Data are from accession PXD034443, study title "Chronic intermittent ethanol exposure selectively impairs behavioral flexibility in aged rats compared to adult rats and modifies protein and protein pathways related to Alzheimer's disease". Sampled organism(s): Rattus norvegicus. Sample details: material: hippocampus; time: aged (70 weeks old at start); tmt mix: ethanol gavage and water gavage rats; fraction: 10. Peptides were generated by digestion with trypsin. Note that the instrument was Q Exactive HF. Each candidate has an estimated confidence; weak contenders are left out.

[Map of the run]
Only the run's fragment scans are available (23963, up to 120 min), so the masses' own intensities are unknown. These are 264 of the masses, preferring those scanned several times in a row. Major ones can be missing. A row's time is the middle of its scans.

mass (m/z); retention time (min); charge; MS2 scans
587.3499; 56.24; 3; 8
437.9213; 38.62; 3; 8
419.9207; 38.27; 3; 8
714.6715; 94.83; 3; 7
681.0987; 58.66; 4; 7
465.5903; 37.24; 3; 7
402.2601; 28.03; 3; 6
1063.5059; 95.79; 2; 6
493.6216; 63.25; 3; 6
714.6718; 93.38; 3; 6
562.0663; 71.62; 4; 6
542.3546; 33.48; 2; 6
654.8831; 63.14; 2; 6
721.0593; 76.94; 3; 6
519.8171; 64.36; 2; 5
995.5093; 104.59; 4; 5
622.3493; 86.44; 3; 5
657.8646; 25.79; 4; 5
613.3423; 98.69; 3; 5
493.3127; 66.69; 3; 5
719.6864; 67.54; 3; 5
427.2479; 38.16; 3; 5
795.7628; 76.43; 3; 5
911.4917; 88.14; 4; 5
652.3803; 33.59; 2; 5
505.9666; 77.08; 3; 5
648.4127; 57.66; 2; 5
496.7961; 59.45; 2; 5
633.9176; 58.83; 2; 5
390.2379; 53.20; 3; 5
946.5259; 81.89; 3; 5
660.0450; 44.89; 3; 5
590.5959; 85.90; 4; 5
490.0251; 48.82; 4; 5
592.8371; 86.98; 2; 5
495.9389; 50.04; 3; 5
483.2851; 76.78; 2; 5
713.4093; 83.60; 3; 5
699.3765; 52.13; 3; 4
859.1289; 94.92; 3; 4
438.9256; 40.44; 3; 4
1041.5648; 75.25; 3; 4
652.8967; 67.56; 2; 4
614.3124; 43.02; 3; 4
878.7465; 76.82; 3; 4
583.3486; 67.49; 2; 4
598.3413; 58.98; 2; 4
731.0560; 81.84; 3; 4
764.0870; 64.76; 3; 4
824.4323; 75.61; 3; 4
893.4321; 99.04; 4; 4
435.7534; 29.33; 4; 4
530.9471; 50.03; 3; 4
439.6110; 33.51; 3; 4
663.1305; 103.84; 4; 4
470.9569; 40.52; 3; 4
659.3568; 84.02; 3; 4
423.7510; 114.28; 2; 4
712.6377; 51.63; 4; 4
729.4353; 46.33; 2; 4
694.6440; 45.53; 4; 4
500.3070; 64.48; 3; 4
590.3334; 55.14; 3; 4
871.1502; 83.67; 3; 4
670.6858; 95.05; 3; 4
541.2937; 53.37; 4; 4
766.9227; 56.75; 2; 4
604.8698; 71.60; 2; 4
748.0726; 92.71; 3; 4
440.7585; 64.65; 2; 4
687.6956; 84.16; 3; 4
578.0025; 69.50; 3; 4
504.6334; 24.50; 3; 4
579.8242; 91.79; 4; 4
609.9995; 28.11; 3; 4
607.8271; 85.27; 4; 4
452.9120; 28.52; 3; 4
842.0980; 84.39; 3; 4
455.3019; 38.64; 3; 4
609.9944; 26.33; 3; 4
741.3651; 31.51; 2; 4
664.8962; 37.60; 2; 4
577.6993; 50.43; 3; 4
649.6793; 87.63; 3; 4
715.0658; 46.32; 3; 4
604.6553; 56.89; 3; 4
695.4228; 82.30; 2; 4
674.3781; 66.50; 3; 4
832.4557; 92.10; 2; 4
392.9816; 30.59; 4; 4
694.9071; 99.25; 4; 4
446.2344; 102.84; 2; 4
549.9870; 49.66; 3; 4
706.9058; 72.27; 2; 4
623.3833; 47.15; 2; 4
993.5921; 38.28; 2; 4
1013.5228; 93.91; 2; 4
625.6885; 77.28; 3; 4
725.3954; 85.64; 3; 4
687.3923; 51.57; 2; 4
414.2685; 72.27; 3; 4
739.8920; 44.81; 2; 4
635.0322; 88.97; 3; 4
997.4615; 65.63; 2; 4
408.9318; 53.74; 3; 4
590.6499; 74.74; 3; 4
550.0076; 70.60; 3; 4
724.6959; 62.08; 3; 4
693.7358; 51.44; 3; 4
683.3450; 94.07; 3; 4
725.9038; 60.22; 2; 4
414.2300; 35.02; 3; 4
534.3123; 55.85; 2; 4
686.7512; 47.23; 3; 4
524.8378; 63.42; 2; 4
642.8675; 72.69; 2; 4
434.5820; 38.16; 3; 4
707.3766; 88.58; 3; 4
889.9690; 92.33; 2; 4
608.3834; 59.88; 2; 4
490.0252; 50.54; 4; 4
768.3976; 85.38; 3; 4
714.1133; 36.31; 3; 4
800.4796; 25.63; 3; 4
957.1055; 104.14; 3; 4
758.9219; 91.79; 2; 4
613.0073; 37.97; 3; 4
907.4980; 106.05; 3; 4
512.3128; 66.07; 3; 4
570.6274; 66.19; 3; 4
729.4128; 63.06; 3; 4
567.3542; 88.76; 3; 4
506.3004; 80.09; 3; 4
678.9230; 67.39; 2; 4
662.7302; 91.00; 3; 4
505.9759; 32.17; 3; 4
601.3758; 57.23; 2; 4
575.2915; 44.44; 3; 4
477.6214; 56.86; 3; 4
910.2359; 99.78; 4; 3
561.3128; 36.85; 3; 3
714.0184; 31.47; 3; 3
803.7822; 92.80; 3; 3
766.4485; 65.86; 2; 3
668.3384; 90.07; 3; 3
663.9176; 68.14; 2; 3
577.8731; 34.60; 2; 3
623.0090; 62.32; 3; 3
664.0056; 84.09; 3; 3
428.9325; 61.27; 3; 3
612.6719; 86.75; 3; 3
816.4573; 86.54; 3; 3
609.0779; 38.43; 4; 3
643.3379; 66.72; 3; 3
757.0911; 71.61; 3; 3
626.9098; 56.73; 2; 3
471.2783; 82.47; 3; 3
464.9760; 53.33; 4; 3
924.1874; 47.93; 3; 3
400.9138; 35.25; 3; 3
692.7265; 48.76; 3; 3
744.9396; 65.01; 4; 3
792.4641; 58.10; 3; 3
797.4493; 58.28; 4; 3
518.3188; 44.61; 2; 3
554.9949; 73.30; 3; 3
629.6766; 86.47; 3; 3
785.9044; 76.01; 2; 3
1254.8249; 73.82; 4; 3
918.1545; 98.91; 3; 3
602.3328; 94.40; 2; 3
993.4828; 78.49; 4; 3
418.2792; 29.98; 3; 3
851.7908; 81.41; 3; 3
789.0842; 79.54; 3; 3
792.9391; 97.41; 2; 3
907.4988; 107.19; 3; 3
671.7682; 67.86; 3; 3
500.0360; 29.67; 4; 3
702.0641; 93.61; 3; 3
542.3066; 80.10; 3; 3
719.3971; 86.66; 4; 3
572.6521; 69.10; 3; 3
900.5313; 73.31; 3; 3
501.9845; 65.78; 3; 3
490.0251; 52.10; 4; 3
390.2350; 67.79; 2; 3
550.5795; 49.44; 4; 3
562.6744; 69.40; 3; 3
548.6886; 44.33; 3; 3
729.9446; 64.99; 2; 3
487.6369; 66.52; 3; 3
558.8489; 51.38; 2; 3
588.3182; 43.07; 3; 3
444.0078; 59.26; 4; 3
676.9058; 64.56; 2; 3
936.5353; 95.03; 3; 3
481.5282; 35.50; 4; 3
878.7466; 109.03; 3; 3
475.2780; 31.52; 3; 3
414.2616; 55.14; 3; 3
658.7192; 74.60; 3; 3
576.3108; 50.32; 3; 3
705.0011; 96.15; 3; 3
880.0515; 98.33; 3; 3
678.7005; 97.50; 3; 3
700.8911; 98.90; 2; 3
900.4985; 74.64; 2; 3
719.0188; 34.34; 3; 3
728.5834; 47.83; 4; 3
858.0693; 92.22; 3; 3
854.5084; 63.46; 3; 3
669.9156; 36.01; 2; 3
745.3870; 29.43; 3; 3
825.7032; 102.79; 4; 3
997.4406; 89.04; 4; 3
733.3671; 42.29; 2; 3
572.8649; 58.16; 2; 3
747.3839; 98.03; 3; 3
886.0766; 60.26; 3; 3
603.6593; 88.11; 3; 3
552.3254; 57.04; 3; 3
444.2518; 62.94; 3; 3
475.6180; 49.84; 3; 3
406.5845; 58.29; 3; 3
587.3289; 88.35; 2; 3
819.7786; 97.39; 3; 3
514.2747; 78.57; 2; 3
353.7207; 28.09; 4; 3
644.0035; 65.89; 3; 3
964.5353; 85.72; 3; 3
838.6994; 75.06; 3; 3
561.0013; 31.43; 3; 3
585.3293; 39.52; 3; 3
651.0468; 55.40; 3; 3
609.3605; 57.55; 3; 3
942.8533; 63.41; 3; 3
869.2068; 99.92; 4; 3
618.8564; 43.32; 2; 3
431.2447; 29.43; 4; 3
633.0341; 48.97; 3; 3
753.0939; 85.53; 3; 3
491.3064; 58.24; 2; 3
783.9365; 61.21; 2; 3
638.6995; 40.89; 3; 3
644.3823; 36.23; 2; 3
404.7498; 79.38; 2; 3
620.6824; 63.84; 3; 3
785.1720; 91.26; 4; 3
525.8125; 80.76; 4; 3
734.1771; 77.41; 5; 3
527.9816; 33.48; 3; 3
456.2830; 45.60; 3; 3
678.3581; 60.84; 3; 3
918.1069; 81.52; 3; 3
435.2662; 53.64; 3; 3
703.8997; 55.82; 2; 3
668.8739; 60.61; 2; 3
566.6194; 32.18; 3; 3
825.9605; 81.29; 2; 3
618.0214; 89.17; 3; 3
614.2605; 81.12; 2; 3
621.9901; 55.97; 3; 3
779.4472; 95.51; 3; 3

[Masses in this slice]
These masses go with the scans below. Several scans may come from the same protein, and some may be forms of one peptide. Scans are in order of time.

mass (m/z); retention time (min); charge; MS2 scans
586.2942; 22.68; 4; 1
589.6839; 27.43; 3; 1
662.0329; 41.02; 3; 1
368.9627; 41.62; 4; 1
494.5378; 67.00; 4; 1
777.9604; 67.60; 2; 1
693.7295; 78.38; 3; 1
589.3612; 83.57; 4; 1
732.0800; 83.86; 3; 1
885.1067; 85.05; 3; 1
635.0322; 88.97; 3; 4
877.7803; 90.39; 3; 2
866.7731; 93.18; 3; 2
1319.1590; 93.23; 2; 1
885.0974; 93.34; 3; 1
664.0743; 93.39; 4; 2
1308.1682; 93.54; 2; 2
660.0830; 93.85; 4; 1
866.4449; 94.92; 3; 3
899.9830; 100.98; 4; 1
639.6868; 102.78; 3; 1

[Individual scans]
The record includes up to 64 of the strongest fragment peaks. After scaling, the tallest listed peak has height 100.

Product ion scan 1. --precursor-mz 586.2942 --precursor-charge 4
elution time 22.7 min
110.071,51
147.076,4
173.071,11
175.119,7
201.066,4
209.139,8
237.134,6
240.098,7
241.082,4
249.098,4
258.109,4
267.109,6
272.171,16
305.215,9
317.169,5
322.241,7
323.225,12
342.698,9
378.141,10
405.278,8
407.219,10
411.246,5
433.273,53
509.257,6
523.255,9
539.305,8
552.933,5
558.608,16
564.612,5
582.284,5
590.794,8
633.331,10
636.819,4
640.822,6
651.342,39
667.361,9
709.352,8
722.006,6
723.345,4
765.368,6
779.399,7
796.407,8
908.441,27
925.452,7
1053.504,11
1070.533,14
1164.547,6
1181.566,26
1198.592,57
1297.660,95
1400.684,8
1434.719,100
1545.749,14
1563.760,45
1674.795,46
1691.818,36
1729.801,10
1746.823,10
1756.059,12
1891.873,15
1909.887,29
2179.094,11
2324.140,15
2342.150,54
Fragment annotation: 110.071 = H immonium, 175.119 = y1, 209.139 = internal HV-CO, 237.134 = internal HV, 240.098 = internal QE-H2O, 249.098 = internal EH-H2O, 258.109 = internal QE, 267.109 = internal EH, 272.171 = y2, 305.215 = cleaved tag, 342.698 = y5²⁺, 405.278 = a1, 407.219 = y6²⁺, 411.246 = y3-NH3, 433.273 = b1, 523.255 = b5²⁺, 539.305 = y4-NH3, 564.612 = y13³⁺, 590.794 = y9-H2O²⁺, 633.331 = b2-H2O, 636.819 = b7²⁺, 640.822 = y10-NH3²⁺, 651.342 = b2, 667.361 = y5-NH3, 709.352 = y11-NH3²⁺, 723.345 = b14³⁺, 765.368 = b9²⁺, 779.399 = b3, 796.407 = y6-NH3, 908.441 = b4, 925.452 = y7-NH3, 1053.504 = y8-NH3, 1070.533 = y8, 1181.566 = y9-NH3, 1198.592 = y9, 1297.660 = y10, 1400.684 = b8, 1434.719 = y11, 1545.749 = y12-H2O, 1563.760 = y12, 1674.795 = y13-NH3, 1691.818 = y13, 1891.873 = y14-H2O, 1909.887 = y14, 2342.150 = precursor
Candidate: (+304.21)-QW(+31.99)QEHVQQEEQQRPR 90%

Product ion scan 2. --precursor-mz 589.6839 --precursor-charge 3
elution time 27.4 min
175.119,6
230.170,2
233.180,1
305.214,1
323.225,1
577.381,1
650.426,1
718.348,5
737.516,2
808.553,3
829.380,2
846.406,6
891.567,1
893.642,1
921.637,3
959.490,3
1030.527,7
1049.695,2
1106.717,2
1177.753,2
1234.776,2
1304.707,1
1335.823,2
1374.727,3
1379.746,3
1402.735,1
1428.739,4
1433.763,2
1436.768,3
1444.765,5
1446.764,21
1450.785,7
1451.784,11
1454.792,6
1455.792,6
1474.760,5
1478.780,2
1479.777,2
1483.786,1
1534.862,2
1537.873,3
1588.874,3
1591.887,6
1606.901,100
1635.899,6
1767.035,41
Fragment annotation: 175.119 = y1, 305.214 = cleaved tag, 718.348 = y7, 737.516 = b1, 808.553 = b2, 829.380 = y8-NH3, 846.406 = y8, 893.642 = a3, 921.637 = b3, 959.490 = y9, 1030.527 = y10, 1049.695 = b4, 1106.717 = b5, 1177.753 = b6, 1234.776 = b7, 1335.823 = b8, 1767.035 = precursor
Candidate: (+304.21)-K(+304.21)AIQGAGTQER 99%

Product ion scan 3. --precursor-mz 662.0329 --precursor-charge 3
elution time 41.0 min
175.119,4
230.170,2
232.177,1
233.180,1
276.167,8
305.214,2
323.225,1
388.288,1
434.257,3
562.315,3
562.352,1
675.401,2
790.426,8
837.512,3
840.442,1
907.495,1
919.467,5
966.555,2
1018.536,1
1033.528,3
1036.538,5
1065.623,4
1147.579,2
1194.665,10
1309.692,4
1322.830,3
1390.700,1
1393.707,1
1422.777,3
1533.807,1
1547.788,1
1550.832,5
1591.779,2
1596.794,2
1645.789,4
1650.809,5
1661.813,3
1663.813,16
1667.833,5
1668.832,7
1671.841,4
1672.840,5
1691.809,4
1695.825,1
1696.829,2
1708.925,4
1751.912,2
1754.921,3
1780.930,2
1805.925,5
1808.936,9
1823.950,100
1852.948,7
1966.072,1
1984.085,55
Fragment annotation: 175.119 = y1, 276.167 = y2, 305.214 = cleaved tag, 434.257 = b1, 562.315 = b2, 675.401 = b3, 790.426 = b4, 837.512 = y4, 919.467 = b5, 966.555 = y5, 1018.536 = b6, 1065.623 = y6, 1147.579 = b7, 1194.665 = y7, 1309.692 = y8, 1422.777 = y9, 1533.807 = y10-NH3, 1550.832 = y10, 1708.925 = b9, 1984.085 = precursor
Candidate: (+304.21)-EQLDEVEK(+304.21)ETR 99%

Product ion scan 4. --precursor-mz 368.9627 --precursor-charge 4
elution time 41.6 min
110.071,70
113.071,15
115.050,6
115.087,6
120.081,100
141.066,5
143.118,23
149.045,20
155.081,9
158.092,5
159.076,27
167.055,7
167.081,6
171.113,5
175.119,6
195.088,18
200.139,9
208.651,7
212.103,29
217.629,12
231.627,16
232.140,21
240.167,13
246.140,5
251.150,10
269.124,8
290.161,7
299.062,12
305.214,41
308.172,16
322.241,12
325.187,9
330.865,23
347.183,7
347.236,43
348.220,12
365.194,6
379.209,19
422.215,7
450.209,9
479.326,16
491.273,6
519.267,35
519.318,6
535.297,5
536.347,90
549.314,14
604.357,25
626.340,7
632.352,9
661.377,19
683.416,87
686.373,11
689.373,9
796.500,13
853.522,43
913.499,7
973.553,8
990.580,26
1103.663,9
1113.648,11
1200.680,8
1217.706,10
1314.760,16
Fragment annotation: 110.071 = H immonium, 120.081 = F immonium, 158.092 = y1-NH3, 175.119 = y1, 232.140 = y2, 269.124 = internal GPN, 305.214 = cleaved tag, 308.172 = internal LHG, 325.187 = internal PNL, 365.194 = internal NLH, 379.209 = y3, 422.215 = internal NLHG, 491.273 = b7²⁺, 519.267 = internal PNLHG, 549.314 = y5, 632.352 = internal PNLHGL, 686.373 = y6, 913.499 = y8
Candidate: (+304.21)-TGPNLHGLFGR 99%

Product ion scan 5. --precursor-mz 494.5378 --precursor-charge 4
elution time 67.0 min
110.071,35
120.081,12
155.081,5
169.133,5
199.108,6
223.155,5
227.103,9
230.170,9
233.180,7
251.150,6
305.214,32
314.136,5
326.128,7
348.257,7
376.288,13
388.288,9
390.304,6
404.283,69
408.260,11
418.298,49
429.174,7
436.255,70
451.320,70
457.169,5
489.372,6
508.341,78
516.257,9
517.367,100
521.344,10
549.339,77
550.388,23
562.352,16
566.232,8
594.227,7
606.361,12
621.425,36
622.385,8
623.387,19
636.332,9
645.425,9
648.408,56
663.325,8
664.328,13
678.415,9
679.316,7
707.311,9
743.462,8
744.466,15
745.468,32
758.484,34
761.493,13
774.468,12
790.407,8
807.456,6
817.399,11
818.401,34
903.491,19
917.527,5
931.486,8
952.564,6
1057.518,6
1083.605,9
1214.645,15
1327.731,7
Fragment annotation: 110.071 = H immonium, 223.155 = internal HL-CO, 251.150 = internal HL, 305.214 = cleaved tag, 326.128 = internal MGH, 408.260 = a1, 436.255 = b1, 451.320 = y1, 457.169 = internal MMGH, 508.341 = y2, 521.344 = a2, 549.339 = b2, 621.425 = y3, 648.408 = b3, 758.484 = y4, 761.493 = b4, 952.564 = y6, 1083.605 = y7, 1214.645 = y8, 1327.731 = y9
Candidate: (+304.21)-MIVIMMGHHLGK(+304.21) 99%

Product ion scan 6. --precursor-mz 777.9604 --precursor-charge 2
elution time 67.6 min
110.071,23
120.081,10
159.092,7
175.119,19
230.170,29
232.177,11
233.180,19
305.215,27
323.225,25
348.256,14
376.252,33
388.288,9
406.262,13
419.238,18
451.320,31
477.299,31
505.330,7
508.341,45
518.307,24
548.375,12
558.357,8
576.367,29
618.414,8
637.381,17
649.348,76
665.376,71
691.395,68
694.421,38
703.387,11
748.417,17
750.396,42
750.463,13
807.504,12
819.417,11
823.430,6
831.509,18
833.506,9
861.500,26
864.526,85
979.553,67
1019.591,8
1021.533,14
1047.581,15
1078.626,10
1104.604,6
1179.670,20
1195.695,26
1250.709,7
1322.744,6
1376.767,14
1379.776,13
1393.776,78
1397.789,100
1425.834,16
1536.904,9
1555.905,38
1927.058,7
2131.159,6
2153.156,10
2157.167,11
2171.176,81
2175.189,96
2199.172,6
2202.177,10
Fragment annotation: 159.092 = W immonium, 305.215 = cleaved tag, 348.256 = a1, 376.252 = b1, 451.320 = y1, 477.299 = b2, 508.341 = y2, 548.375 = a3, 558.357 = b3-H2O, 576.367 = b3, 691.395 = b4, 694.421 = y3, 748.417 = b5, 807.504 = y4, 833.506 = a6, 861.500 = b6, 864.526 = y5, 979.553 = y6, 1019.591 = a7, 1047.581 = b7, 1078.626 = y7, 1104.604 = b8, 1179.670 = y8
Candidate: (+304.21)-ATVN(+0.98)GLWGK(+304.21) 99%

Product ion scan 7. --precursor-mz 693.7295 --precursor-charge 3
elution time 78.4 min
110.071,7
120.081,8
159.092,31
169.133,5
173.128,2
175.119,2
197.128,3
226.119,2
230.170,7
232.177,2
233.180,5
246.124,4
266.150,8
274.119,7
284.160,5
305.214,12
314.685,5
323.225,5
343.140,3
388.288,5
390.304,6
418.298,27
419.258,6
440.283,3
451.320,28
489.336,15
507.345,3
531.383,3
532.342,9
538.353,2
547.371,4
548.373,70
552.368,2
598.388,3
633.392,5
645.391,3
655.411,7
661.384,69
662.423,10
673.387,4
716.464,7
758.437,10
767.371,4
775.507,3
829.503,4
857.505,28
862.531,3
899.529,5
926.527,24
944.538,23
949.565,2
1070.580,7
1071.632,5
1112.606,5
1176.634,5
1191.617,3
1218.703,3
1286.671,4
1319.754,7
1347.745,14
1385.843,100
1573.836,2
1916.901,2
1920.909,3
Fragment annotation: 159.092 = W immonium, 169.133 = internal PV-CO, 197.128 = internal PV, 246.124 = internal SW-CO, 266.150 = internal PVS-H2O, 274.119 = internal SW, 284.160 = internal PVS, 305.214 = cleaved tag, 419.258 = b1, 451.320 = y1, 532.342 = b2, 548.373 = y2, 633.392 = a3, 645.391 = y3-NH3, 661.384 = b3, 758.437 = b4, 775.507 = y4, 857.505 = b5, 862.531 = y5, 926.527 = b6-H2O, 944.538 = b6, 949.565 = y6, 1112.606 = b7-H2O, 1286.671 = b9-H2O
Candidate: (+304.21)-NLEPVSWSSLNPK(+304.21) 99%

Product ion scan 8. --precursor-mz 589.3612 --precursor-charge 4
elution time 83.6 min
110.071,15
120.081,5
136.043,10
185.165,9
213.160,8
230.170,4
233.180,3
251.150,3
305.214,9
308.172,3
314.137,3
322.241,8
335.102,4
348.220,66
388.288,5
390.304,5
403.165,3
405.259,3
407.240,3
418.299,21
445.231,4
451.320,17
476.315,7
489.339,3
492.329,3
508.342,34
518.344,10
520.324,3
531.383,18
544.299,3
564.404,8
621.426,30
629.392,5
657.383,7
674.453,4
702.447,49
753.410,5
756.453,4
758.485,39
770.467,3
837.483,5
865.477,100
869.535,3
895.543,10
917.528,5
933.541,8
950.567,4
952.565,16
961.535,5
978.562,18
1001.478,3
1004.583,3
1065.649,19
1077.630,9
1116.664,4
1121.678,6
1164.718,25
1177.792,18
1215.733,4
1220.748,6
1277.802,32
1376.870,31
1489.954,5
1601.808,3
Fragment annotation: 110.071 = H immonium, 185.165 = internal IV-CO, 213.160 = internal IV, 251.150 = internal HL, 305.214 = cleaved tag, 308.172 = internal LGH, 335.102 = internal GNM(+31.99), 390.304 = a1, 407.240 = internal VLGH, 418.299 = b1, 445.231 = internal LGHH, 451.320 = y1, 508.342 = y2, 531.383 = b2, 621.426 = y3, 674.453 = a4, 702.447 = b4, 758.485 = y4, 837.483 = a5, 865.477 = b5, 895.543 = y5, 950.567 = a6, 952.565 = y6, 961.535 = b6-NH3, 978.562 = b6, 1065.649 = y7, 1077.630 = b7, 1164.718 = y8, 1277.802 = y9, 1376.870 = y10, 1489.954 = y11
Candidate: (+304.21)-LLGNM(+31.99)IVIVLGHHLGK(+304.21) 90%

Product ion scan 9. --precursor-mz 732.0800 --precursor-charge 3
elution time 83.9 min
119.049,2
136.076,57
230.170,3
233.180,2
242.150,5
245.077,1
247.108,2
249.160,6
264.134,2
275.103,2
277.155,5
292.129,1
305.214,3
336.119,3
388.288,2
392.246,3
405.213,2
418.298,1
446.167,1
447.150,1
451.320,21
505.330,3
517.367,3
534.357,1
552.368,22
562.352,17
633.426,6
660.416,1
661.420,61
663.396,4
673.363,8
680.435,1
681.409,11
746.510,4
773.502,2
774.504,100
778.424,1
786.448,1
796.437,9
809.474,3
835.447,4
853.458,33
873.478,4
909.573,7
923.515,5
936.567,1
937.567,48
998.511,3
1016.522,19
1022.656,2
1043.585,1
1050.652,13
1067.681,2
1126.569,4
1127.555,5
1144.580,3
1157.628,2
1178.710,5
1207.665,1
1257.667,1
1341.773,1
Fragment annotation: 136.076 = Y immonium, 242.150 = internal LQ, 245.077 = internal DE, 249.160 = internal LY-CO, 264.134 = internal QY-CO, 277.155 = internal LY, 292.129 = internal QY, 305.214 = cleaved tag, 336.119 = internal YGD, 392.246 = b1, 405.213 = internal YLQ, 451.320 = y1, 505.330 = b2, 534.357 = a3, 552.368 = y2, 562.352 = b3, 633.426 = a4, 661.420 = b4, 663.396 = y3-H2O, 681.409 = y3, 746.510 = a5, 774.504 = b5, 778.424 = y4-H2O, 796.437 = y4, 835.447 = y5-H2O, 853.458 = y5, 909.573 = a6, 937.567 = b6, 998.511 = y6-H2O, 1016.522 = y6, 1022.656 = a7, 1050.652 = b7, 1126.569 = y7-H2O, 1127.555 = y7-NH3, 1144.580 = y7, 1178.710 = b8, 1257.667 = y8, 1341.773 = b9
Candidate: (+304.21)-SLGVLYLQYGDETK(+304.21) 99%

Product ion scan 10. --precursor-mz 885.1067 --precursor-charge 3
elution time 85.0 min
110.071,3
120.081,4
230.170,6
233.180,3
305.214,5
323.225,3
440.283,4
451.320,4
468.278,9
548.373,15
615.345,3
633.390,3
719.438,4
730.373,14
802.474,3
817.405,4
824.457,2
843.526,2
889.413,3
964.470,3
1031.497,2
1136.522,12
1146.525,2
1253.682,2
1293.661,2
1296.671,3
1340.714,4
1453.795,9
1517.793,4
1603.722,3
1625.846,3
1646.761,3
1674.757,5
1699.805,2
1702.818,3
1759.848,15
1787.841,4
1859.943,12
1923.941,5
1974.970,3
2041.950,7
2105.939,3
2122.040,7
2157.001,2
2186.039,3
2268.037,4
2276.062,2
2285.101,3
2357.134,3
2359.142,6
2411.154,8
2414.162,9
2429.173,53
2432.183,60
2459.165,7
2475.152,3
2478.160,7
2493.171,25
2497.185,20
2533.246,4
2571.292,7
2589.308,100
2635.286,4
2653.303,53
Fragment annotation: nothing assigned
Candidate: unidentified

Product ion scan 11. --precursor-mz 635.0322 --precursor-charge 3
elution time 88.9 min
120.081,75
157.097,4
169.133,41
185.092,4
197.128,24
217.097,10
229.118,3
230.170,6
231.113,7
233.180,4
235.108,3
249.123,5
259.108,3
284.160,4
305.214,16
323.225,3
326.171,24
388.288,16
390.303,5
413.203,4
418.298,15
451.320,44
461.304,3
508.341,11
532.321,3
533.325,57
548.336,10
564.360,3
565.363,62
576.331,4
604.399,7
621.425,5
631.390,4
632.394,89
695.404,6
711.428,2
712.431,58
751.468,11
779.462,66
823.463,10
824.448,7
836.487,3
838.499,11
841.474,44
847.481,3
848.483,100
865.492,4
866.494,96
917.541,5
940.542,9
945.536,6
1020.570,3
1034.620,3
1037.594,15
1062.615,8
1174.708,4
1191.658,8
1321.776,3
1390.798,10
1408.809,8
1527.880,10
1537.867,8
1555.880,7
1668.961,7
Fragment annotation: 120.081 = F immonium, 157.097 = internal SP-CO, 169.133 = internal PV-CO, 185.092 = internal SP, 197.128 = internal PV, 217.097 = internal FS-H2O, 229.118 = internal VE, 235.108 = internal FS, 284.160 = internal SPV, 305.214 = cleaved tag, 326.171 = internal PVE, 390.303 = a1, 413.203 = internal SPVE, 418.298 = b1, 451.320 = y1, 533.325 = b2, 548.336 = y2-NH3, 565.363 = y2, 604.399 = a3, 632.394 = b3, 695.404 = y3-NH3, 712.431 = y3, 751.468 = a4, 779.462 = b4, 823.463 = y4-H2O, 824.448 = y4-NH3, 838.499 = a5, 841.474 = y4, 848.483 = b5-H2O, 866.494 = b5, 940.542 = y5, 945.536 = b6-H2O, 1020.570 = y6-NH3, 1034.620 = a7, 1037.594 = y6, 1062.615 = b7, 1191.658 = b8
Candidate: (+304.21)-IDVFSPVEFNK(+304.21) 99%

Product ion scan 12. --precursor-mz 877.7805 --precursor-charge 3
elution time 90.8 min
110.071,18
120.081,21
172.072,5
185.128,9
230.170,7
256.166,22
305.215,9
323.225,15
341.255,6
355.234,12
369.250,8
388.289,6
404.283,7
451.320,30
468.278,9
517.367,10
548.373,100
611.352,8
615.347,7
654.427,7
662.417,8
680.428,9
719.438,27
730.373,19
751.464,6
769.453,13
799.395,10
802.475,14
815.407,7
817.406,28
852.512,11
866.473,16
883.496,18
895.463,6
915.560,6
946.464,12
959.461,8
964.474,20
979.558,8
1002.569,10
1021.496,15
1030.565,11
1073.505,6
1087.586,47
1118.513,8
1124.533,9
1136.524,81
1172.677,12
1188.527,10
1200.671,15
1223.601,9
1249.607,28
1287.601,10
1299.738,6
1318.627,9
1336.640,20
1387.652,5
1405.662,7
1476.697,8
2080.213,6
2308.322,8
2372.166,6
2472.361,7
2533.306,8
Fragment annotation: 120.081 = F immonium, 172.072 = internal GN, 185.128 = internal AI, 305.215 = cleaved tag, 451.320 = y1, 468.278 = b1, 548.373 = y2, 615.347 = b2, 662.417 = y3, 719.438 = y4, 730.373 = b3, 799.395 = b4-H2O, 802.475 = y5-CH4SO, 817.406 = b4, 866.473 = y5, 915.560 = y6-CH4SO, 946.464 = b5-H2O, 964.474 = b5, 979.558 = y6, 1021.496 = b6, 1118.513 = b7-H2O, 1136.524 = b7, 1249.607 = b8, 1318.627 = b9-H2O, 1336.640 = b9, 1405.662 = b10-H2O, 1476.697 = b11-H2O
Candidate: (+304.21)-YFDSFGDLSSASAIM(+15.99)GNPK(+304.21) 99%

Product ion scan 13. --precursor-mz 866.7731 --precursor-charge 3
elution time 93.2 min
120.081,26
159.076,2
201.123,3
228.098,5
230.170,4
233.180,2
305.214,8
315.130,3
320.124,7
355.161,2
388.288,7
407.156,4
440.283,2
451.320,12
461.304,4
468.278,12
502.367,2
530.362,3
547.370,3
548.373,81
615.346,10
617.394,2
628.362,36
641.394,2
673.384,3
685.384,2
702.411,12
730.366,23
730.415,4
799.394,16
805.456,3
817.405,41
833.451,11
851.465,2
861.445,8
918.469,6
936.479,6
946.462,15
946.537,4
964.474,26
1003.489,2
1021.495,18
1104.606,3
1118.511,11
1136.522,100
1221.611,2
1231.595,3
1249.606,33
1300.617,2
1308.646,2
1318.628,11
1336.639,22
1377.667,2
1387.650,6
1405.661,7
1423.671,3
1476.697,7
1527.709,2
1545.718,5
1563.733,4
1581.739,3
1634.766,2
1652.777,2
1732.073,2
Against scan 12, this peptide measures about 33.02 Da lighter. Recurring here: that scan's b4, b5, b6, b7, b8, b9, y1 and y2. Shifted by that mass: that scan's y5 to 833.451, y6 to 946.537.
Fragment annotation: 120.081 = F immonium, 159.076 = internal SA, 201.123 = internal LS, 305.214 = cleaved tag, 320.124 = internal FGD, 407.156 = internal DSFG, 440.283 = a1, 451.320 = y1, 468.278 = b1, 530.362 = y2-H2O, 548.373 = y2, 615.346 = b2, 628.362 = y3-NH3, 685.384 = y4-NH3, 702.411 = y4, 799.394 = b4-H2O, 817.405 = b4, 833.451 = y5, 936.479 = a5, 946.462 = b5-H2O, 946.537 = y6, 964.474 = b5, 1003.489 = b6-H2O, 1021.495 = b6, 1104.606 = y8, 1118.511 = b7-H2O, 1136.522 = b7, 1221.611 = a8, 1231.595 = b8-H2O, 1249.606 = b8, 1308.646 = a9, 1318.628 = b9-H2O, 1336.639 = b9, 1405.661 = b10-H2O, 1423.671 = b10, 1476.697 = b11-H2O, 1563.733 = b12-H2O, 1581.739 = b12, 1634.766 = b13-H2O, 1652.777 = b13
Candidate: (+304.21)-YFDSFGDLSSASAIMGN(-17.03)PK(+304.21) 75%

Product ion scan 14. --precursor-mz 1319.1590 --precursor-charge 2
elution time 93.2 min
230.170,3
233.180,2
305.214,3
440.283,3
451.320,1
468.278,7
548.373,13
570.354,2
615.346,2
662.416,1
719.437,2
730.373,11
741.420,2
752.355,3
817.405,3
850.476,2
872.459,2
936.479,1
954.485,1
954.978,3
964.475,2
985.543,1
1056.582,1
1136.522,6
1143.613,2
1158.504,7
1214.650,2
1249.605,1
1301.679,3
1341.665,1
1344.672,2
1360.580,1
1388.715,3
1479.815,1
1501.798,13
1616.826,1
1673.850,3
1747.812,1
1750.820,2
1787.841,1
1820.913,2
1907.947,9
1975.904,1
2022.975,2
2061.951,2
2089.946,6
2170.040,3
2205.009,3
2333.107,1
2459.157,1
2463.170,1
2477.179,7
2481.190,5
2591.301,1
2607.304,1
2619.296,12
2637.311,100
Fragment annotation: nothing assigned
Candidate: not identified

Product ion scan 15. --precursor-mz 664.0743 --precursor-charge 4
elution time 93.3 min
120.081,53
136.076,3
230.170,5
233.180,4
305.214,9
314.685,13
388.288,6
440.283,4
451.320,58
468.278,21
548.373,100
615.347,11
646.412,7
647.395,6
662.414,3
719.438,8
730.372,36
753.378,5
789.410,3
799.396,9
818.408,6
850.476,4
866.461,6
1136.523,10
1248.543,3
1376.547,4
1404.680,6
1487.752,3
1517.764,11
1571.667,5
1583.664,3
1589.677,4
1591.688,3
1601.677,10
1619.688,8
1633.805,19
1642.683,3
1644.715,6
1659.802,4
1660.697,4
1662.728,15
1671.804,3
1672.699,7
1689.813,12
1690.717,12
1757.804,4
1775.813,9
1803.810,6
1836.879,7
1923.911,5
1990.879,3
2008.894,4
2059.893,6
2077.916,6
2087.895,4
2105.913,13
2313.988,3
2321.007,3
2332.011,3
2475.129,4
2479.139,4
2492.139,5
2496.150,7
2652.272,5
Fragment annotation: nothing assigned
Candidate: no confident match

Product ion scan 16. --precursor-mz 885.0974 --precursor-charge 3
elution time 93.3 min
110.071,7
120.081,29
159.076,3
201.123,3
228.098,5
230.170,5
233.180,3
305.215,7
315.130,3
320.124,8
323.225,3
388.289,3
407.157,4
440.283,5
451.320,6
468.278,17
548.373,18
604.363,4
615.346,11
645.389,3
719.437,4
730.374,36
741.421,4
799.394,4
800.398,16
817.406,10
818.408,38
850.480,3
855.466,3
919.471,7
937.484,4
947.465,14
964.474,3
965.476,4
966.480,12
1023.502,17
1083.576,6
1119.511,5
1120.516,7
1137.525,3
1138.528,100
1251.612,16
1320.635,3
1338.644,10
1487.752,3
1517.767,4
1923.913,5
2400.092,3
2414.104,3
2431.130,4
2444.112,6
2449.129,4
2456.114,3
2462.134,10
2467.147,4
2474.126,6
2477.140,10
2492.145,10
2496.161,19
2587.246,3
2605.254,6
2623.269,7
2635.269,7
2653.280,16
Against scan 12, the neutral mass is about 21.95 Da heavier. Shared peaks include that scan's b1, b2, b3, b4, b5, y1, y2 and y4.
Fragment annotation: 120.081 = F immonium, 305.215 = cleaved tag, 407.157 = internal DSFG, 440.283 = a1, 451.320 = y1, 468.278 = b1, 548.373 = y2, 615.346 = b2, 645.389 = y3-NH3, 719.437 = y4, 730.374 = b3, 799.394 = b4-H2O, 817.406 = b4, 850.480 = y5, 964.474 = b5, 1923.913 = y16, 2653.280 = precursor
Candidate: (+304.21)-YFDSFGDLSSASAIMGNPK(+304.21) and a calcium ion in place of two protons (+37.947 Da), position not fixed by the fragments 90%

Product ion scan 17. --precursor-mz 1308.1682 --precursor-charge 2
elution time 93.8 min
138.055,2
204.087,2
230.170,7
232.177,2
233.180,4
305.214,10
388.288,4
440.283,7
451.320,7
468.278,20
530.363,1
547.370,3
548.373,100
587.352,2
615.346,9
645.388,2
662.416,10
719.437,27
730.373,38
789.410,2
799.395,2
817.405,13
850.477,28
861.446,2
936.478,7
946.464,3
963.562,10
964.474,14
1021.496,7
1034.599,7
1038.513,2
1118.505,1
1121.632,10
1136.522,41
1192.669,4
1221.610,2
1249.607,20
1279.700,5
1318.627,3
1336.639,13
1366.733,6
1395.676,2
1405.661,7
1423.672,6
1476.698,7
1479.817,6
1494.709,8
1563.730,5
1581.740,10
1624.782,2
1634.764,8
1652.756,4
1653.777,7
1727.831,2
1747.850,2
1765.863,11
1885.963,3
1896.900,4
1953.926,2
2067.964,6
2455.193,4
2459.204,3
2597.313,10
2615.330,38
Compared with scan 12, this peptide measures about 16.00 Da lighter. The peaks in common include that scan's b6, b7, b8, b9, y1, y2, y3 and y4. Shifted by that mass: that scan's y5 to 850.477, y6 to 963.562.
Fragment annotation: 305.214 = cleaved tag, 440.283 = a1, 451.320 = y1, 468.278 = b1, 530.363 = y2-H2O, 548.373 = y2, 587.352 = a2, 615.346 = b2, 645.388 = y3-NH3, 662.416 = y3, 719.437 = y4, 730.373 = b3, 789.410 = y13-NH3²⁺, 799.395 = b4-H2O, 817.405 = b4, 850.477 = y5, 936.478 = a5, 946.464 = b5-H2O, 963.562 = y6, 964.474 = b5, 1021.496 = b6, 1034.599 = y7, 1118.505 = b7-H2O, 1121.632 = y8, 1136.522 = b7, 1192.669 = y9, 1221.610 = a8, 1249.607 = b8, 1279.700 = y10, 1318.627 = b9-H2O, 1336.639 = b9, 1366.733 = y11, 1395.676 = a10, 1405.661 = b10-H2O, 1423.672 = b10, 1476.698 = b11-H2O, 1479.817 = y12, 1494.709 = b11, 1563.730 = b12-H2O, 1581.740 = b12, 1634.764 = b13-H2O, 1747.850 = b14-H2O, 1765.863 = b14, 1885.963 = y16, 1896.900 = b15, 1953.926 = b16, 2067.964 = b17, 2615.330 = precursor
Candidate: (+304.21)-YFDSFGDLSSASAIMGNPK(+304.21) 99%

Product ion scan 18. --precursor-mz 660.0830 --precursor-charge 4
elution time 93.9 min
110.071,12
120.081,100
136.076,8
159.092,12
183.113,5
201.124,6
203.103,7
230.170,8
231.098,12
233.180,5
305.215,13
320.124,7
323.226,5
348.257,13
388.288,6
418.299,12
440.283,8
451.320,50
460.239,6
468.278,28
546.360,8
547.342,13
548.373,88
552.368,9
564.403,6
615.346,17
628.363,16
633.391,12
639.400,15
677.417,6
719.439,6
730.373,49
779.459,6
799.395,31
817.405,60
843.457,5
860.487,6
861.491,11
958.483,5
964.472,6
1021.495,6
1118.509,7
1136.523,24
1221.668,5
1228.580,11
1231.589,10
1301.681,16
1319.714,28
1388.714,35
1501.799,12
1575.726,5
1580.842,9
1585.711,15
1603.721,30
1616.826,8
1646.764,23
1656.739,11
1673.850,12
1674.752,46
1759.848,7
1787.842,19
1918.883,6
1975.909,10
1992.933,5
Fragment annotation: nothing assigned
Candidate: no confident match

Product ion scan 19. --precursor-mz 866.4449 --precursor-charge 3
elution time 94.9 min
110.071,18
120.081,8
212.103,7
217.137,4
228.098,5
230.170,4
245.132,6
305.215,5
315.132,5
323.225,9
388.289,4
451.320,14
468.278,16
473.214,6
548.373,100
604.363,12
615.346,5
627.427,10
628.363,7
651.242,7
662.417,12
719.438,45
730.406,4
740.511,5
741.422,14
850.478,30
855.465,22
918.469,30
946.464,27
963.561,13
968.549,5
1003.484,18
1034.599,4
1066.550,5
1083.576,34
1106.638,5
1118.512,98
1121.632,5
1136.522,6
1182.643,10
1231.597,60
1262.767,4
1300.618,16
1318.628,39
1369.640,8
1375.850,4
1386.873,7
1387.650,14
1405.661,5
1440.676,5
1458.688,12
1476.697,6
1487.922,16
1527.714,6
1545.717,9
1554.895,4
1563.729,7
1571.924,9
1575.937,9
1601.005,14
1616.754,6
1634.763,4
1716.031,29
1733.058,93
Relative to scan 17, the neutral mass is about 18.01 Da lighter. The peaks in common include that scan's y1, y2, y3, y4, y5, y6, y7 and y8. Shifted by that mass: that scan's b5 to 946.464, b6 to 1003.484, b7 to 1118.512, b8 to 1231.597, b9 to 1318.628.
Fragment annotation: 120.081 = F immonium, 212.103 = internal NP, 217.137 = internal IM-CO, 245.132 = internal IM, 305.215 = cleaved tag, 451.320 = y1, 468.278 = b1, 548.373 = y2, 615.346 = b2, 662.417 = y3, 719.438 = y4, 850.478 = y5, 918.469 = a5, 946.464 = b5, 963.561 = y6, 1003.484 = b6, 1034.599 = y7, 1118.512 = b7, 1121.632 = y8, 1231.597 = b8, 1300.618 = b9-H2O, 1318.628 = b9, 1387.650 = b10-H2O, 1405.661 = b10, 1458.688 = b11-H2O, 1476.697 = b11, 1545.717 = b12-H2O, 1563.729 = b12, 1616.754 = b13-H2O, 1634.763 = b13
Candidate: (+304.21)-YFDS(-18.01)FGDLSSASAIMGNPK(+304.21) 55%; (+304.21)-YFD(-18.01)SFGDLSSASAIMGNPK(+304.21) 30%

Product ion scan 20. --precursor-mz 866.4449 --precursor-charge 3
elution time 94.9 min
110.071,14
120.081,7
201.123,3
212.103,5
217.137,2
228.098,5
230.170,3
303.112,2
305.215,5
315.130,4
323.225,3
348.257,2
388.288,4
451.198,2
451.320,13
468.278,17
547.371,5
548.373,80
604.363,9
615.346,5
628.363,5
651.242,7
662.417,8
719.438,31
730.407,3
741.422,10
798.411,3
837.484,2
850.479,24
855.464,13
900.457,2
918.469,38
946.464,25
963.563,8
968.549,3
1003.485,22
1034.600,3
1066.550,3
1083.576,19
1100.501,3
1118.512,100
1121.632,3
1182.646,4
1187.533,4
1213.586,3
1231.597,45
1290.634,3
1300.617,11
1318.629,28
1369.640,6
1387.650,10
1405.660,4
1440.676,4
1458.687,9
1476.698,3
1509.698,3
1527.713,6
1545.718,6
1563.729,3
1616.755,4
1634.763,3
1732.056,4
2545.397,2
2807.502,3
Against scan 17, this peptide measures about 18.01 Da lighter. Recurring here: that scan's y1, y2, y3, y4, y5, y6, y7 and y8. Shifted by that mass: scan 17's b5 to 946.464, b6 to 1003.485, b7 to 1118.512, b8 to 1231.597, b9 to 1318.629.
Fragment annotation: 120.081 = F immonium, 201.123 = internal LS, 212.103 = internal NP, 303.112 = internal MGN, 305.215 = cleaved tag, 451.320 = y1, 468.278 = b1, 548.373 = y2, 615.346 = b2, 662.417 = y3, 719.438 = y4, 850.479 = y5, 918.469 = a5, 946.464 = b5, 963.563 = y6, 1003.485 = b6, 1034.600 = y7, 1100.501 = b7-H2O, 1118.512 = b7, 1121.632 = y8, 1213.586 = b8-H2O, 1231.597 = b8, 1290.634 = a9, 1300.617 = b9-H2O, 1318.629 = b9, 1387.650 = b10-H2O, 1405.660 = b10, 1458.687 = b11-H2O, 1476.698 = b11, 1545.718 = b12-H2O, 1563.729 = b12, 1616.755 = b13-H2O, 1634.763 = b13
Candidate: (+304.21)-YFDS(-18.01)FGDLSSASAIMGNPK(+304.21) 55%; (+304.21)-YFD(-18.01)SFGDLSSASAIMGNPK(+304.21) 35%

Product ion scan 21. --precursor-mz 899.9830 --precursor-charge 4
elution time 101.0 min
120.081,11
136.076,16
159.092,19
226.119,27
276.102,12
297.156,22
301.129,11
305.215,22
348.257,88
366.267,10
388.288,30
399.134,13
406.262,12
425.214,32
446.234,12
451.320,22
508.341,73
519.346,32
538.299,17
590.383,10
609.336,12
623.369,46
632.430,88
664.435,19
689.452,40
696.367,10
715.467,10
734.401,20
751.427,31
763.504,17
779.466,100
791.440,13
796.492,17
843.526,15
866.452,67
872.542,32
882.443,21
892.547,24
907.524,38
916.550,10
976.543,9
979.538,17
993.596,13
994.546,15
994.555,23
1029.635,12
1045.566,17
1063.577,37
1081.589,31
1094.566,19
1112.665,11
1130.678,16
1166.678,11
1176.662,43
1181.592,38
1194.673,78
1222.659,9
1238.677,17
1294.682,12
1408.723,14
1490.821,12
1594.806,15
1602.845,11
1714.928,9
Fragment annotation: 159.092 = W immonium, 226.119 = internal PQ, 276.102 = internal M(+15.99)Q, 297.156 = internal PQA, 301.129 = internal WN, 305.215 = cleaved tag, 406.262 = b1, 425.214 = y5-NH3²⁺, 451.320 = y1, 508.341 = y2, 519.346 = b2, 538.299 = internal PQAQL, 609.336 = internal PQAQLA, 623.369 = y3, 632.430 = b3, 715.467 = b4-CH4SO, 734.401 = y4-NH3, 751.427 = y4, 779.466 = b4, 843.526 = b5-CH4SO, 866.452 = y5, 907.524 = b5, 976.543 = b6-H2O, 979.538 = y6, 994.555 = b6, 1063.577 = b7-H2O, 1081.589 = b7, 1094.566 = y7, 1130.678 = b8-CH4SO, 1166.678 = a8, 1176.662 = b8-H2O, 1181.592 = y8, 1194.673 = b8, 1294.682 = y9, 1408.723 = y10, 1490.821 = b11, 1594.806 = y11, 1714.928 = b13-NH3
Candidate: (+304.21)-TILM(+15.99)QSSLPQAQLASIWNLSDIDQDGK(+304.21) 99%

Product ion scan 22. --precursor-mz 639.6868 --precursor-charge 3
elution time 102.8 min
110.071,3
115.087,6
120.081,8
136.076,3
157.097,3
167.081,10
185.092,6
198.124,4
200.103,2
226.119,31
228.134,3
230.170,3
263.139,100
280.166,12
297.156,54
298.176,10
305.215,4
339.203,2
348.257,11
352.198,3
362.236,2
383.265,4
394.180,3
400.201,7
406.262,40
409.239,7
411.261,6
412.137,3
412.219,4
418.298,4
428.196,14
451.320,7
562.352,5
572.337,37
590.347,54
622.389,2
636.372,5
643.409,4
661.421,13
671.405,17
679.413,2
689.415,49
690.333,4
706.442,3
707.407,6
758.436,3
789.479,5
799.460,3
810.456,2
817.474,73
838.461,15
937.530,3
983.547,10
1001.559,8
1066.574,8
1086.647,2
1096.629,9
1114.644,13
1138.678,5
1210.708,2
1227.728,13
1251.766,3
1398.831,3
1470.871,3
Fragment annotation: 120.081 = F immonium, 157.097 = internal PS-CO, 167.081 = internal PS-H2O, 185.092 = internal PS, 198.124 = internal QP-CO, 200.103 = internal QA, 226.119 = internal QP, 228.134 = internal VQ, 263.139 = y2, 280.166 = internal PSL-H2O, 297.156 = internal PQA, 298.176 = internal PSL, 305.215 = cleaved tag, 339.203 = internal LPQ, 394.180 = y3, 406.262 = b1, 411.261 = internal PSLL, 412.219 = internal PSVQ, 428.196 = internal PQAM, 562.352 = a3, 572.337 = b3-H2O, 590.347 = b3, 636.372 = internal PSLLPQ, 661.421 = a4, 671.405 = b4-H2O, 689.415 = b4, 690.333 = y6, 789.479 = a5, 799.460 = b5-H2O, 817.474 = b5, 983.547 = b7-H2O, 1001.559 = b7, 1086.647 = a8, 1096.629 = b8-H2O, 1114.644 = b8, 1210.708 = b9-NH3, 1227.728 = b9
Candidate: (+304.21)-TPSVQPSLLPQAMPF 99%

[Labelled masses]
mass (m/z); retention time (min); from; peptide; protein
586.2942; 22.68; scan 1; (+304.21)-QW(+31.99)QEHVQQEEQQRPR; Itsn1
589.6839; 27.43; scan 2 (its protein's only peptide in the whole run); (+304.21)-K(+304.21)AIQGAGTQER; Anxa7 (rests on one peptide)
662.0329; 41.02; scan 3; (+304.21)-EQLDEVEK(+304.21)ETR; Itsn1
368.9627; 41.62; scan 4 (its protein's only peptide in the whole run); (+304.21)-TGPNLHGLFGR; Cycs (rests on one peptide)
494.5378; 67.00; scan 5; (+304.21)-MIVIMMGHHLGK(+304.21); a variant or close relative of Hbb
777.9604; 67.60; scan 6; (+304.21)-ATVN(+0.98)GLWGK(+304.21); a variant or close relative of Hbb
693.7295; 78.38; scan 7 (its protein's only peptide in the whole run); (+304.21)-NLEPVSWSSLNPK(+304.21); Efnb1 (rests on one peptide)
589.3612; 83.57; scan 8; (+304.21)-LLGNM(+31.99)IVIVLGHHLGK(+304.21); Hbb (or a close relative)
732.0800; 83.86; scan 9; (+304.21)-SLGVLYLQYGDETK(+304.21); Etl4
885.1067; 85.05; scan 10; unassigned; -
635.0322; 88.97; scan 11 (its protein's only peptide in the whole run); (+304.21)-IDVFSPVEFNK(+304.21); Vps51 (rests on one peptide)
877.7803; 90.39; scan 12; (+304.21)-YFDSFGDLSSASAIM(+15.99)GNPK(+304.21); Hbb (or a close relative)
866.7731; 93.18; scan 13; (+304.21)-YFDSFGDLSSASAIMGN(-17.03)PK(+304.21) (uncertain); Hbb (or a close relative), if the peptide is right
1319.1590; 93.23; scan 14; unassigned; -
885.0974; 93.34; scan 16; (+304.21)-YFDSFGDLSSASAIMGNPK(+304.21) with a calcium ion in place of two protons (+37.947 Da); the site is not settled; Hbb (or a close relative)
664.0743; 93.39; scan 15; unassigned; -
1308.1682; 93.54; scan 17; (+304.21)-YFDSFGDLSSASAIMGNPK(+304.21); Hbb (or a close relative)
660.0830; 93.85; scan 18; unassigned; -
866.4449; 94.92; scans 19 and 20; (+304.21)-YFDS(-18.01)FGDLSSASAIMGNPK(+304.21) (site uncertain); Hbb (or a close relative)
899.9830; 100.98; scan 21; (+304.21)-TILM(+15.99)QSSLPQAQLASIWNLSDIDQDGK(+304.21); Itsn1
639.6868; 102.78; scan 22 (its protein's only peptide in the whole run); (+304.21)-TPSVQPSLLPQAMPF; Nup214 (rests on one peptide)

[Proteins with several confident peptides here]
- Scans 1, 3 and 21: 3 peptides of Intersectin-1 (Itsn1, Q9WVE9). These scans cover residues 247-273, 583-593 and 658-672 of its 1713 residues.
- Scans 5, 6, 8, 12, 16, 17, 19 and 20: 4 peptides of Hemoglobin subunit beta-1 (Hbb, P02091) or of its close relatives. Scan 13 may belong here too.